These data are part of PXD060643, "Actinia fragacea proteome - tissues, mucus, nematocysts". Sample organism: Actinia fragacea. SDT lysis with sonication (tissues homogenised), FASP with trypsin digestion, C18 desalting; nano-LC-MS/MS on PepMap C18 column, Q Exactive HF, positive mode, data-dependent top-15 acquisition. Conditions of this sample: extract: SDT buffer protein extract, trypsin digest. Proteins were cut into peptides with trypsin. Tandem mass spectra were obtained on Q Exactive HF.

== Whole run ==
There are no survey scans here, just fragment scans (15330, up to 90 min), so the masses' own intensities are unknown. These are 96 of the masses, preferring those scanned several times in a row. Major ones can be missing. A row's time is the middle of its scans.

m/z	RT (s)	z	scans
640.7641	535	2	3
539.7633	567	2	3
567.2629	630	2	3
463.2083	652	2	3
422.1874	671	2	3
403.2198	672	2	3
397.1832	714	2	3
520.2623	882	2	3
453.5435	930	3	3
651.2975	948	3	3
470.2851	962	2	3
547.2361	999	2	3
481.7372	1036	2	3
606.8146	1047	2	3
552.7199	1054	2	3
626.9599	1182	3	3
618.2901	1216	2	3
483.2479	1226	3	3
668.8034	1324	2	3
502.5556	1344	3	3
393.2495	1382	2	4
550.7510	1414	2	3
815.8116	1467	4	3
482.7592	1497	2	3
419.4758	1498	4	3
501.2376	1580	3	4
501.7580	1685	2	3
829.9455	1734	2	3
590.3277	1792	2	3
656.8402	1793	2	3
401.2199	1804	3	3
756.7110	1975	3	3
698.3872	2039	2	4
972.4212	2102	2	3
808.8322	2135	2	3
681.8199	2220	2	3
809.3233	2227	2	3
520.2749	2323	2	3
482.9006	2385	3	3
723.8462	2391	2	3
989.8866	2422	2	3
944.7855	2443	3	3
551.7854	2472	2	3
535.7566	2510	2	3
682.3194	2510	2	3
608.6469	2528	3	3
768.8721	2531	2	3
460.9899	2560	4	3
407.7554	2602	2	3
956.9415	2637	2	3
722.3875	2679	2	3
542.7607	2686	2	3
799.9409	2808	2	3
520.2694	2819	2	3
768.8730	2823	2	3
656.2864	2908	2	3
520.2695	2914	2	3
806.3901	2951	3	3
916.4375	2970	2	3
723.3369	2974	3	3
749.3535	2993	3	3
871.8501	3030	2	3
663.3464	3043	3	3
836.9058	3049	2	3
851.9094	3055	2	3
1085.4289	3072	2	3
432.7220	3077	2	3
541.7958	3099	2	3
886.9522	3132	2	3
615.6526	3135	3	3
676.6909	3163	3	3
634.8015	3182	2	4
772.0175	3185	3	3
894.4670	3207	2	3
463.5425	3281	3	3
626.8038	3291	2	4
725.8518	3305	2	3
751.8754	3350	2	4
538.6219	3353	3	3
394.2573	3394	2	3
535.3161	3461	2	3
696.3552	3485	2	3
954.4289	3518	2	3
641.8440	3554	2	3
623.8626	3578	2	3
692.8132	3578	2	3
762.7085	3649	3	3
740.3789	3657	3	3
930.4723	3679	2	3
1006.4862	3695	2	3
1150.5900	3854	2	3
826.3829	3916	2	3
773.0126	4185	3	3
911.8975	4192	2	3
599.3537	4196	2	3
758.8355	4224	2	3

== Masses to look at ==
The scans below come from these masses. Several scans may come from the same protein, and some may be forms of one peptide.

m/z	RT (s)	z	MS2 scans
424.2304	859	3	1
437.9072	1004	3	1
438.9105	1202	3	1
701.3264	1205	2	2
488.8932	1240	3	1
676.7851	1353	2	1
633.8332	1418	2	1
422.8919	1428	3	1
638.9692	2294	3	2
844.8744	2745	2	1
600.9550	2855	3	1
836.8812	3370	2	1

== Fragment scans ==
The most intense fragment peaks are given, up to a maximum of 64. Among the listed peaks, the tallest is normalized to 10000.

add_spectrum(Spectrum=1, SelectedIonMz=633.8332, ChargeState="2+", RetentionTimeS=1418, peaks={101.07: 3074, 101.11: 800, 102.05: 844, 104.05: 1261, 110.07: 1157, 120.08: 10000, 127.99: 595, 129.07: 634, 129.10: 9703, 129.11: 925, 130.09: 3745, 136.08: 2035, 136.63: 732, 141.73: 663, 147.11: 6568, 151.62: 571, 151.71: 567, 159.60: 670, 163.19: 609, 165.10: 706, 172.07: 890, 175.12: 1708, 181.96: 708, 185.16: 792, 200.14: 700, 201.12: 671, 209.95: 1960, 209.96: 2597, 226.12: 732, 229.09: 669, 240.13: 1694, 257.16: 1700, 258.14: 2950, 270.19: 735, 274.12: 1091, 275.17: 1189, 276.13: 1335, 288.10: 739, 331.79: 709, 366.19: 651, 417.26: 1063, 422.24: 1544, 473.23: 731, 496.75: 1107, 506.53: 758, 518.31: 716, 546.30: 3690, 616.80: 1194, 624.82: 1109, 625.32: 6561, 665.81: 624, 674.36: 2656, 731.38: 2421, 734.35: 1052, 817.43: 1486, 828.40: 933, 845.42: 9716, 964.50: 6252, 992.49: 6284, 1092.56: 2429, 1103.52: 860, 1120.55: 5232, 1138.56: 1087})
Best match: RLFEQGNFQK
How sure: 0.99
Other possibilities: none close
Peak labels:
- imm(Q), 101.07
- imm(K), 101.11
- imm(E), 102.05
- imm(F), 120.08
- y1-H2O, 129.10
- y1-NH3, 130.09
- y1, 147.11
- int. GN, 172.07
- y2-H2O, 257.16
- y2-NH3, 258.14
- b2, 270.19
- y2, 275.17
- int. FQ, 276.13
- b6^2+, 366.19
- b3, 417.26
- y3, 422.24
- b8^2+, 496.75
- a4, 518.31
- b4, 546.30
- precursor-H2O^2+, 624.82
- precursor-NH3^2+, 625.32
- b5, 674.36
- b6, 731.38
- a7, 817.43
- b7-NH3, 828.40
- b7, 845.42
- a8, 964.50
- b8, 992.49
- a9, 1092.56
- b9-NH3, 1103.52
- b9, 1120.55

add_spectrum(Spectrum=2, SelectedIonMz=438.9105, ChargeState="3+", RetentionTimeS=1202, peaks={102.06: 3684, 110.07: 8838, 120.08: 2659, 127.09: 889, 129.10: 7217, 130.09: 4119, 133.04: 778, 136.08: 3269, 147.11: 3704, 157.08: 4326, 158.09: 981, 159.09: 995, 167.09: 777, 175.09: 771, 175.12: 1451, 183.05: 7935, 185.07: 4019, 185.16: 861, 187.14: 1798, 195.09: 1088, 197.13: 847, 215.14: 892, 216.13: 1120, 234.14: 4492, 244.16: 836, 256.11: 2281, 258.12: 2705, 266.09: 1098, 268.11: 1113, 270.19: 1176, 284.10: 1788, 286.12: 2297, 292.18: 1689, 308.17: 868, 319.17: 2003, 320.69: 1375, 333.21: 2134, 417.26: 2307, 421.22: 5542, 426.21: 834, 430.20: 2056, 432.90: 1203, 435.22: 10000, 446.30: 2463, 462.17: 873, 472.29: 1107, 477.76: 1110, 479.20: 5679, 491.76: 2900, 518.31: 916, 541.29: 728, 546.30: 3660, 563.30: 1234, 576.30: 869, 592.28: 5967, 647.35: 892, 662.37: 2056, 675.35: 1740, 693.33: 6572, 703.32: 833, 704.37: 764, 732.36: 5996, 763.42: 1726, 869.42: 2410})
Best match: RIFEEGHLVSK
How sure: 0.99
Other possibilities: none close
Peak labels:
- imm(E), 102.06
- imm(H), 110.07
- imm(F), 120.08
- b2-NH3^2+, 127.09
- y1-H2O, 129.10
- y1-NH3, 130.09
- y1, 147.11
- int. GH-CO, 167.09
- int. GH, 195.09
- y4-NH3^2+, 215.14
- y2-H2O, 216.13
- y2, 234.14
- b2, 270.19
- y5^2+, 292.18
- int. GHL, 308.17
- y6^2+, 320.69
- y3, 333.21
- b3, 417.26
- b7-H2O^2+, 426.21
- precursor-H2O^3+, 432.90
- b7^2+, 435.22
- y4, 446.30
- b8^2+, 491.76
- a4, 518.31
- b9^2+, 541.29
- b4, 546.30
- a5, 647.35
- b5, 675.35
- a6, 704.37
- b6, 732.36
- b7, 869.42

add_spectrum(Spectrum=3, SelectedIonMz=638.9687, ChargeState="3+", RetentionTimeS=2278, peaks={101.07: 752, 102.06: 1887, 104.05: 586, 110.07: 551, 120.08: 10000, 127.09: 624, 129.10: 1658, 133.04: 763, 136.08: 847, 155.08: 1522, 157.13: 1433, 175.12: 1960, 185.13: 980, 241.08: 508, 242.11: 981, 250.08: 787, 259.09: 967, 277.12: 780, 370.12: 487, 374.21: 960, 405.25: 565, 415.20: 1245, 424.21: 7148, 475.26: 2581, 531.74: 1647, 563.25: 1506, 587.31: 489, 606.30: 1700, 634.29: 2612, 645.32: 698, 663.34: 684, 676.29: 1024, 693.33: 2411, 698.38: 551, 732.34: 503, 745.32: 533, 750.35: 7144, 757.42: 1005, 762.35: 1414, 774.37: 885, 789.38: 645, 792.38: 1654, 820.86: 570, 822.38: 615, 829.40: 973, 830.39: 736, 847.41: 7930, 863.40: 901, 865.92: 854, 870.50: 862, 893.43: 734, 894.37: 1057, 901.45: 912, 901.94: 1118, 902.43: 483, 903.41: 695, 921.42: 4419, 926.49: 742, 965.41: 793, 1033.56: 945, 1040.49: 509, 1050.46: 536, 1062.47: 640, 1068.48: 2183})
Best match: KYIEEEEFPGSMTAQR
How sure: 0.99
Other possibilities: none close
Peak labels:
- imm(Q), 101.07
- imm(E), 102.06
- imm(M), 104.05
- imm(F), 120.08
- int. PG-CO, 127.09
- imm(Y), 136.08
- int. PG, 155.08
- y1, 175.12
- int. EE-H2O, 241.08
- int. PGS, 242.11
- int. EE, 259.09
- int. EF, 277.12
- y3, 374.21
- b3, 405.25
- y8-H2O^2+, 415.20
- y8^2+, 424.21
- y4, 475.26
- y5, 606.30
- b5-H2O, 645.32
- b5, 663.34
- y6, 693.33
- y7-H2O, 732.34
- y7, 750.35
- b6-H2O, 774.37
- b6, 792.38
- y8-H2O, 829.40
- y8, 847.41
- a7, 893.43
- b7-H2O, 903.41
- b7, 921.42
- a8, 1040.49
- b8-H2O, 1050.46
- b8, 1068.48

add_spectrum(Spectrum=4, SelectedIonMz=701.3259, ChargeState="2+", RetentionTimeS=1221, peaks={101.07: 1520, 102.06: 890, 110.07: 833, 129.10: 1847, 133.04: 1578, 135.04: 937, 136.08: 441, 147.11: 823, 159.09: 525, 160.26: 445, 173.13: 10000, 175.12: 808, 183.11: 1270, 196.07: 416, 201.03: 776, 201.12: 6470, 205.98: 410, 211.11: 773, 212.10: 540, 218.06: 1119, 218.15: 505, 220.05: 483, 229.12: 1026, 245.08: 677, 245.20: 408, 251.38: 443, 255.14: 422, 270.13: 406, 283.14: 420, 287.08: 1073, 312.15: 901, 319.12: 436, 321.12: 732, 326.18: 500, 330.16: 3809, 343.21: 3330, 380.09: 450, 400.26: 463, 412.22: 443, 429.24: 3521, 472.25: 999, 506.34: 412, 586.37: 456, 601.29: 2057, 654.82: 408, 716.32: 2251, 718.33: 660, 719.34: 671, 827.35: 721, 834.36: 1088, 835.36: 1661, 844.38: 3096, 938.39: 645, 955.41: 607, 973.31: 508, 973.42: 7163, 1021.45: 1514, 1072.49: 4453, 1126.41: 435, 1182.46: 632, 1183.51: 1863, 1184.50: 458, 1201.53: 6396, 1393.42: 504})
Best match: TVEVEQDEEPAR
How sure: 0.99
Other possibilities: none close
Peak labels:
- imm(Q), 101.07
- imm(E), 102.06
- a2, 173.13
- y1, 175.12
- b2-H2O, 183.11
- b2, 201.12
- int. VE-H2O, 211.11
- int. VE, 229.12
- int. DE, 245.08
- b3-H2O, 312.15
- y3-NH3, 326.18
- b3, 330.16
- y3, 343.21
- y4, 472.25
- y5, 601.29
- y6, 716.32
- y7-NH3, 827.35
- y7, 844.38
- y8-H2O, 955.41
- y8, 973.42
- y9, 1072.49
- y10-H2O, 1183.51
- y10-NH3, 1184.50
- y10, 1201.53

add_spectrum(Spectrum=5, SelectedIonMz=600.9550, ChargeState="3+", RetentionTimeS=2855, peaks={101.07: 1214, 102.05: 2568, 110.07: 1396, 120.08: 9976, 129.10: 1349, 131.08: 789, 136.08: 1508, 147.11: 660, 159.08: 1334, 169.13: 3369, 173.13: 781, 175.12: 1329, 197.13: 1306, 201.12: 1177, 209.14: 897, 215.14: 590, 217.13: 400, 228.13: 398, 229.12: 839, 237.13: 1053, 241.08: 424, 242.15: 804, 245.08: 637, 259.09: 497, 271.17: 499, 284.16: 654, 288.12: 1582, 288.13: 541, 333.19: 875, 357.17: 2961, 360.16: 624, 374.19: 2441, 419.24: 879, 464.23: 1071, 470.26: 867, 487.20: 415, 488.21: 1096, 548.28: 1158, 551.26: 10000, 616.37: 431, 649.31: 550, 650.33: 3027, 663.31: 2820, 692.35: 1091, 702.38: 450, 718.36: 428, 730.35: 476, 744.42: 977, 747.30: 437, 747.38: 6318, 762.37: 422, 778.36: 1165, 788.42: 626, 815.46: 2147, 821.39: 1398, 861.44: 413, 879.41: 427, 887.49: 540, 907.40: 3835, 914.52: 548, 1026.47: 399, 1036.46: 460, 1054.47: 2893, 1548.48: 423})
Best match: KYLDEEEFPVSMTGR
How sure: 0.99
Other possibilities: none close
Peak labels:
- imm(E), 102.05
- imm(F), 120.08
- int. TG-CO, 131.08
- imm(Y), 136.08
- int. TG, 159.08
- int. PV-CO, 169.13
- y1, 175.12
- int. PV, 197.13
- int. LD-CO, 201.12
- int. LD, 229.12
- int. EE-H2O, 241.08
- int. DE, 245.08
- int. EE, 259.09
- int. PVS, 284.16
- y3, 333.19
- y7^2+, 374.19
- y4, 464.23
- int. LDEE, 487.20
- y5, 551.26
- b5, 649.31
- y6, 650.33
- y7-NH3, 730.35
- y7, 747.38
- b6, 778.36
- a7, 879.41
- b7, 907.40
- a8, 1026.47
- b8-H2O, 1036.46
- b8, 1054.47

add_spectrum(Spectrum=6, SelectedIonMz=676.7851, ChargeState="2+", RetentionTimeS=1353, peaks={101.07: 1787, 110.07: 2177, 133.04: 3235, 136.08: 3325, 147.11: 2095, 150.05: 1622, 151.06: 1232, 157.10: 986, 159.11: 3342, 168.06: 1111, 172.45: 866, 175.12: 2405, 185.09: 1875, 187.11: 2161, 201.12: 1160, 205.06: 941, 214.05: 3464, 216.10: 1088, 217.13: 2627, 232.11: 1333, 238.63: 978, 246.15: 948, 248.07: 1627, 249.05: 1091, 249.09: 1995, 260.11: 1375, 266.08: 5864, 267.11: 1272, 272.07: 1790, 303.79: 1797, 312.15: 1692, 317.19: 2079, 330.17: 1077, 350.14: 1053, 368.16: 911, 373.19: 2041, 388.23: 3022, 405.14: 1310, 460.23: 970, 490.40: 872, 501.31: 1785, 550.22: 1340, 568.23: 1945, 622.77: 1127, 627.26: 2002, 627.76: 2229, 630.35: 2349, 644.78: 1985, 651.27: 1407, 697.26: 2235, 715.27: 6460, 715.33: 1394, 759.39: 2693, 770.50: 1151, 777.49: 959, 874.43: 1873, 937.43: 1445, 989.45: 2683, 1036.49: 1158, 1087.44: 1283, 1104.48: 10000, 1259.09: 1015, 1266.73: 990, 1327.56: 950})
Best match: TM(+15.99)DDDEELAAAR
How sure: 0.99
Other possibilities: none close
Peak labels:
- y1, 175.12
- b2-CH4SO, 185.09
- y2, 246.15
- b2, 249.09
- y3, 317.19
- y4, 388.23
- y5, 501.31
- y6, 630.35
- precursor-CH4SO^2+, 644.78
- y7, 759.39
- y8, 874.43
- y9, 989.45
- y10-NH3, 1087.44
- y10, 1104.48

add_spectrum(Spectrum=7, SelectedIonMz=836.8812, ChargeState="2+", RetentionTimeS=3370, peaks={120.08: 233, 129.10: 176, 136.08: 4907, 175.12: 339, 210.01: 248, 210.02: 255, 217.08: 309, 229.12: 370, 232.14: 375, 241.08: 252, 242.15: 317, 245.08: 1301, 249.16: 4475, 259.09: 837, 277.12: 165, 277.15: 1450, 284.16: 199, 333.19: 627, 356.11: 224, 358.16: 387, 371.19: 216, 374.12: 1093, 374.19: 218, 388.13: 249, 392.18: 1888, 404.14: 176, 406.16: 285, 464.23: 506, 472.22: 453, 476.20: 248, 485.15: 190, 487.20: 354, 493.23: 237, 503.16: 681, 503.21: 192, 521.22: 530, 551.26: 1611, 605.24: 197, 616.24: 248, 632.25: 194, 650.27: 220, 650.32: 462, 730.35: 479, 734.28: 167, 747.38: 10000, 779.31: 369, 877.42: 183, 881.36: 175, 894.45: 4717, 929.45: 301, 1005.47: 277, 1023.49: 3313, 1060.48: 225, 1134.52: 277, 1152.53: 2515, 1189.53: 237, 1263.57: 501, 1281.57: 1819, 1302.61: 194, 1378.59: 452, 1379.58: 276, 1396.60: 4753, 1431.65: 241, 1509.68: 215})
Compared with scan 5, the neutral mass is about 128.10 Da lighter. The peaks in common include that scan's y1, y3, y4, y5, y6, y7 and y7^2+. Shifted by that mass: that scan's b5 to 521.22 (b4 here), b6 to 650.27 (b5 here), b7 to 779.31 (b6 here).
Best match: YLDEEEFPVSMTGR
How sure: 0.99
Other possibilities: none close
Peak labels:
- imm(F), 120.08
- imm(Y), 136.08
- y1, 175.12
- int. DE-CO, 217.08
- int. LD, 229.12
- y2, 232.14
- int. EE-H2O, 241.08
- int. DE, 245.08
- a2, 249.16
- int. EE, 259.09
- int. EF, 277.12
- b2, 277.15
- int. PVS, 284.16
- y3, 333.19
- int. DEE-H2O, 356.11
- int. LDE, 358.16
- int. DEE, 374.12
- y7^2+, 374.19
- int. EEE, 388.13
- b3, 392.18
- int. EEF, 406.16
- y4, 464.23
- int. LDEE, 487.20
- a4, 493.23
- int. DEEE, 503.16
- b4-H2O, 503.21
- b4, 521.22
- y5, 551.26
- b5-H2O, 632.25
- b5, 650.27
- y6, 650.32
- y7-NH3, 730.35
- y7, 747.38
- b6, 779.31
- y8-NH3, 877.42
- y8, 894.45
- y9-H2O, 1005.47
- y9, 1023.49
- y10-H2O, 1134.52
- y10, 1152.53
- y11-H2O, 1263.57
- y11, 1281.57
- y12-H2O, 1378.59
- y12-NH3, 1379.58
- y12, 1396.60
- y13, 1509.68
Probable co-eluting peptide: LQELENELEEAEAR (2+, m/z 836.91): b2 242.15, b3 371.19, y9 1060.48, y10 1189.53, y11 1302.61, y12 1431.65

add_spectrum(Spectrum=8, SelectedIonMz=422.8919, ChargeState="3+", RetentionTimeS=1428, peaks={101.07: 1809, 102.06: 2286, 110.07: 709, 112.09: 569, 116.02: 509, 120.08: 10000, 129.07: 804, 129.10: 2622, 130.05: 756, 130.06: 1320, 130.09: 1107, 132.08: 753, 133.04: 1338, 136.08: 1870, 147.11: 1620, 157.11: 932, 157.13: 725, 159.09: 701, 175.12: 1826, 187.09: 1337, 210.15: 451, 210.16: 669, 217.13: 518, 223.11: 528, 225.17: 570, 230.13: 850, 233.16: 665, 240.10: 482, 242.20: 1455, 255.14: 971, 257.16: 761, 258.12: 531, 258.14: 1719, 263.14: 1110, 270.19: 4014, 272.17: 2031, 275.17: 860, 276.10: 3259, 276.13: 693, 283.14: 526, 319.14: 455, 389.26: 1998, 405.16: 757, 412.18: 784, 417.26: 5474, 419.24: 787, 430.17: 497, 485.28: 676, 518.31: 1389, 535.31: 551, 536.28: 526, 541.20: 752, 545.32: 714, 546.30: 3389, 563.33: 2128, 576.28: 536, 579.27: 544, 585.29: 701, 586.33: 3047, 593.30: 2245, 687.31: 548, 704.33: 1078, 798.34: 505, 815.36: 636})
The same neutral mass as scan 1, in a different charge state and at about the same time. The peaks in common include that scan's b2, b3, b4, y1 and y2.
Best match: RLFEQGNFQK
How sure: 0.99
Other possibilities: none close
Peak labels:
- imm(Q), 101.07
- imm(E), 102.06
- imm(R-NH3), 112.09
- imm(F), 120.08
- y1-H2O, 129.10
- y1-NH3, 130.09
- y1, 147.11
- a2, 242.20
- y2-H2O, 257.16
- y2-NH3, 258.14
- b2, 270.19
- y2, 275.17
- int. FQ, 276.13
- int. GNF, 319.14
- a3, 389.26
- b3, 417.26
- a4, 518.31
- y4, 536.28
- b4, 546.30
- y5-NH3, 576.28
- y5, 593.30
- y6-NH3, 704.33

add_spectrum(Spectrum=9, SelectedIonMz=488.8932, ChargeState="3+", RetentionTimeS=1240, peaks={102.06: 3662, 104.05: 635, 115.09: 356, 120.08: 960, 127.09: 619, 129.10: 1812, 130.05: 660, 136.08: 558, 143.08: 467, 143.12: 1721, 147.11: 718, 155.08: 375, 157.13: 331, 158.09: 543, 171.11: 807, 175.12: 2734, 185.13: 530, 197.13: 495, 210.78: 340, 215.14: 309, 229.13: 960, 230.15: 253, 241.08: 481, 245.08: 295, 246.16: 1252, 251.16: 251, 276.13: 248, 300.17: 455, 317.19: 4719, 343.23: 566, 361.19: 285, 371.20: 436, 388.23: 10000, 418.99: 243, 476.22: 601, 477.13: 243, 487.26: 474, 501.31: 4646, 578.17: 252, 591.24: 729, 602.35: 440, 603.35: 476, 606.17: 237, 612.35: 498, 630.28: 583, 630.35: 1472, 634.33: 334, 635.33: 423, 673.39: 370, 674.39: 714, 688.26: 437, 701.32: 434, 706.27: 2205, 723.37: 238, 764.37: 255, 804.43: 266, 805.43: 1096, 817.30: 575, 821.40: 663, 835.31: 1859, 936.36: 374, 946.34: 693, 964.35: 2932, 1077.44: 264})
Relative to scan 6, this peptide measures about 112.10 Da heavier. Recurring here: scan 6's y1, y2, y3, y4, y5 and y6. Moved by the same mass: scan 6's b2 to 361.19 (b3 here).
Best match: KTMDDDEELAAAR
How sure: 0.99
Other possibilities: none close
Peak labels:
- imm(E), 102.06
- imm(M), 104.05
- int. AA-CO, 115.09
- int. AA, 143.08
- int. LA-CO, 157.13
- y1-NH3, 158.09
- y1, 175.12
- int. LA, 185.13
- y2-NH3, 229.13
- b2, 230.15
- int. DE, 245.08
- y2, 246.16
- y5^2+, 251.16
- y3-NH3, 300.17
- y3, 317.19
- b3, 361.19
- y4-NH3, 371.20
- y4, 388.23
- b4, 476.22
- int. MDDD, 477.13
- y5, 501.31
- b5, 591.24
- y6-H2O, 612.35
- y6, 630.35
- b6-H2O, 688.26
- b6, 706.27
- b7-H2O, 817.30
- b7, 835.31
- a8, 936.36
- b8-H2O, 946.34
- b8, 964.35
- b9, 1077.44

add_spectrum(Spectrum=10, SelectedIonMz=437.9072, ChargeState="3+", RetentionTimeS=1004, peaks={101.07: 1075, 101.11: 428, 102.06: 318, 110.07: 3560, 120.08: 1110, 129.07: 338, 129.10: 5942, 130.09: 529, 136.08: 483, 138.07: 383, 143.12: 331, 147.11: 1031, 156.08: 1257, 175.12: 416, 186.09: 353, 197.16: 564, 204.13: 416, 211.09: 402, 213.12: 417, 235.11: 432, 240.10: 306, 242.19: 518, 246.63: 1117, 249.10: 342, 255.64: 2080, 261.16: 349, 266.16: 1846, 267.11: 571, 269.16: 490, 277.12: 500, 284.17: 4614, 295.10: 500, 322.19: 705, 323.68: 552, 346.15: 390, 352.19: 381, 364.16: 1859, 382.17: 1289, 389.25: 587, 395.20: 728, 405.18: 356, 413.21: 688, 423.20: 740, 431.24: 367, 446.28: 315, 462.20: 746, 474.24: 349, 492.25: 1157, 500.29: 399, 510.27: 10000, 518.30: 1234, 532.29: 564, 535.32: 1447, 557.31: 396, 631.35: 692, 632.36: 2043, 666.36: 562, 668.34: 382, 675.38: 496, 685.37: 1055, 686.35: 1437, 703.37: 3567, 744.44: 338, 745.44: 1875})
Best match: KLFEQGVPEHK
How sure: 0.99
Other possibilities: none close
Peak labels:
- imm(Q), 101.07
- a1, 101.11
- imm(E), 102.06
- imm(H), 110.07
- imm(F), 120.08
- y1-H2O, 129.10
- y1-NH3, 130.09
- y1, 147.11
- int. QG, 186.09
- b2, 242.19
- y4-H2O^2+, 246.63
- int. EH-H2O, 249.10
- y4^2+, 255.64
- int. LF, 261.16
- y2-H2O, 266.16
- int. EH, 267.11
- int. FE, 277.12
- y2, 284.17
- b5^2+, 323.68
- int. PEH-H2O, 346.15
- b6^2+, 352.19
- int. PEH, 364.16
- b3, 389.25
- y3-H2O, 395.20
- int. FEQ, 405.18
- y3, 413.21
- int. FEQG, 462.20
- y4-H2O, 492.25
- b4-H2O, 500.29
- y4, 510.27
- b4, 518.30
- y6, 666.36
- a6, 675.38
- b6-H2O, 685.37
- b6-NH3, 686.35
- b6, 703.37

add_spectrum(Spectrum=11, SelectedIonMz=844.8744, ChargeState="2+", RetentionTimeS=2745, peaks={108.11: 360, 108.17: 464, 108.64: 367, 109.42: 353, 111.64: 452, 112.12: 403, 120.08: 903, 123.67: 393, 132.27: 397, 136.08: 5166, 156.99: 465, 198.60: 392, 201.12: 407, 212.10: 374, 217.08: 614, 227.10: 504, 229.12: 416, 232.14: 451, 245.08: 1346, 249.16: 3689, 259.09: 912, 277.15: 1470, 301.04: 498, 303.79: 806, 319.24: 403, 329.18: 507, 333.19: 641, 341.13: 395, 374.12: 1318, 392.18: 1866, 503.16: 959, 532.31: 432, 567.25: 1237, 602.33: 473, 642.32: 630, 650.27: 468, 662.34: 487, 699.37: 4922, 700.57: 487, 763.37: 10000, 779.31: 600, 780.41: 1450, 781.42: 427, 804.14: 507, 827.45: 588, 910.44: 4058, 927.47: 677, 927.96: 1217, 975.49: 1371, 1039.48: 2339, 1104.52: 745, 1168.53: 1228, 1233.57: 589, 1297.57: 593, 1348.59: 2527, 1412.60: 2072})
Compared with scan 7, the neutral mass is about 15.99 Da heavier. The peaks in common include that scan's b2, b3, b5, b6, y2 and y3. Shifted by that mass: that scan's y5 to 567.25, y7 to 763.37, y8 to 910.44, y9 to 1039.48, y10 to 1168.53.
Best match: YLDEEEFPVSM(+15.99)TGR
How sure: 0.99
Other possibilities: none close
Peak labels:
- imm(F), 120.08
- imm(Y), 136.08
- int. LD-CO, 201.12
- int. DE-CO, 217.08
- int. LD, 229.12
- y2, 232.14
- int. DE, 245.08
- a2, 249.16
- int. EE, 259.09
- b2, 277.15
- y3, 333.19
- int. DEE, 374.12
- b3, 392.18
- int. DEEE, 503.16
- y5, 567.25
- y6-CH4SO, 602.33
- b5, 650.27
- y7-CH4SO, 699.37
- y7, 763.37
- b6, 779.31
- y8, 910.44
- y9-CH4SO, 975.49
- y9, 1039.48
- y10-CH4SO, 1104.52
- y10, 1168.53
- y11-CH4SO, 1233.57
- y11, 1297.57
- y12-CH4SO, 1348.59
- y12, 1412.60

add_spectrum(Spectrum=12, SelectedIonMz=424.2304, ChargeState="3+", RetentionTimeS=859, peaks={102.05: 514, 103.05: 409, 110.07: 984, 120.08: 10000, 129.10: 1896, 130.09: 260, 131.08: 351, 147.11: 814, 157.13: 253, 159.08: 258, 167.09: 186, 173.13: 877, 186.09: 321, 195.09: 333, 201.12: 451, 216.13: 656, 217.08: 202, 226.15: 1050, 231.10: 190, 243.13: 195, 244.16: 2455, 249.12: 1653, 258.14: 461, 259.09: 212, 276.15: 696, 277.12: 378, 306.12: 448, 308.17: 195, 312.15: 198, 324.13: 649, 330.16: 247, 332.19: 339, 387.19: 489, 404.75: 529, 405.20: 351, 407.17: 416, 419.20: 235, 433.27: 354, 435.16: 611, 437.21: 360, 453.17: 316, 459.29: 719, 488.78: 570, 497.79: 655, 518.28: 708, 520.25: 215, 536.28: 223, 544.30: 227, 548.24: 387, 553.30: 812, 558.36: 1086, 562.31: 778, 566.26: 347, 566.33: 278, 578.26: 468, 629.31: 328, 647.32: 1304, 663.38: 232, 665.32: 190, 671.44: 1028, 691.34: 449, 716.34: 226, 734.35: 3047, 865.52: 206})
Best match: FEEGHLVSKPK
How sure: 0.99
Other possibilities: none close
Peak labels:
- imm(E), 102.05
- imm(H), 110.07
- imm(F), 120.08
- y1-H2O, 129.10
- y1-NH3, 130.09
- y1, 147.11
- int. GH-CO, 167.09
- int. GH, 195.09
- int. SK, 216.13
- y2-H2O, 226.15
- int. EE-CO, 231.10
- y2, 244.16
- a2, 249.12
- int. EE, 259.09
- b2, 277.12
- int. EGH-H2O, 306.12
- int. GHL, 308.17
- int. EGH, 324.13
- y9^3+, 332.19
- y7^2+, 404.75
- y8^2+, 433.27
- int. EGHL, 437.21
- int. EEGH, 453.17
- y4, 459.29
- y9-H2O^2+, 488.78
- y9^2+, 497.79
- y10-H2O^2+, 553.30
- y5, 558.36
- y10^2+, 562.31
- y6, 671.44
- y8, 865.52

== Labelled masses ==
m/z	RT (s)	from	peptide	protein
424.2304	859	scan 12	FEEGHLVSKPK	Xin actin-binding repeat-containing protein 2-like isoform X2 (A0A6P8H2I3)
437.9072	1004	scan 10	KLFEQGVPEHK	Xin actin-binding repeat-containing protein 2-like isoform X2 (A0A6P8H2I3)
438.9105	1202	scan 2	RIFEEGHLVSK	Xin actin-binding repeat-containing protein 2-like isoform X2 (A0A6P8H2I3)
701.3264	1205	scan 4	TVEVEQDEEPAR	Xin actin-binding repeat-containing protein 2-like isoform X2 (A0A6P8H2I3)
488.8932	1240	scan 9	KTMDDDEELAAAR	Xin actin-binding repeat-containing protein 2-like isoform X2 (A0A6P8H2I3)
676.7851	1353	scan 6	TM(+15.99)DDDEELAAAR	Xin actin-binding repeat-containing protein 2-like isoform X2 (A0A6P8H2I3)
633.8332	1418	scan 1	RLFEQGNFQK	Xin actin-binding repeat-containing protein 2-like isoform X2 (A0A6P8H2I3)
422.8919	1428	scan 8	RLFEQGNFQK	Xin actin-binding repeat-containing protein 2-like isoform X2 (A0A6P8H2I3)
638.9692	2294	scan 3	KYIEEEEFPGSMTAQR	Xin actin-binding repeat-containing protein 2-like isoform X2 (A0A6P8H2I3)
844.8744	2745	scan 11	YLDEEEFPVSM(+15.99)TGR	Xin actin-binding repeat-containing protein 2-like isoform X2 (A0A6P8H2I3)
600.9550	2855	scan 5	KYLDEEEFPVSMTGR	Xin actin-binding repeat-containing protein 2-like isoform X2 (A0A6P8H2I3)
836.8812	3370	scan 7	YLDEEEFPVSMTGR	Xin actin-binding repeat-containing protein 2-like isoform X2 (A0A6P8H2I3)

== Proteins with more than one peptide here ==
- Scans 1, 2, 3, 4, 5, 6, 7, 8, 9, 10, 11 and 12: 10 peptides of Xin actin-binding repeat-containing protein 2-like isoform X2 (LOC116287130, A0A6P8H2I3, Actinia tenebrosa). These scans cover residues 587-597, 633-645, 653-681, 720-729 and 767-793 of its 838 residues.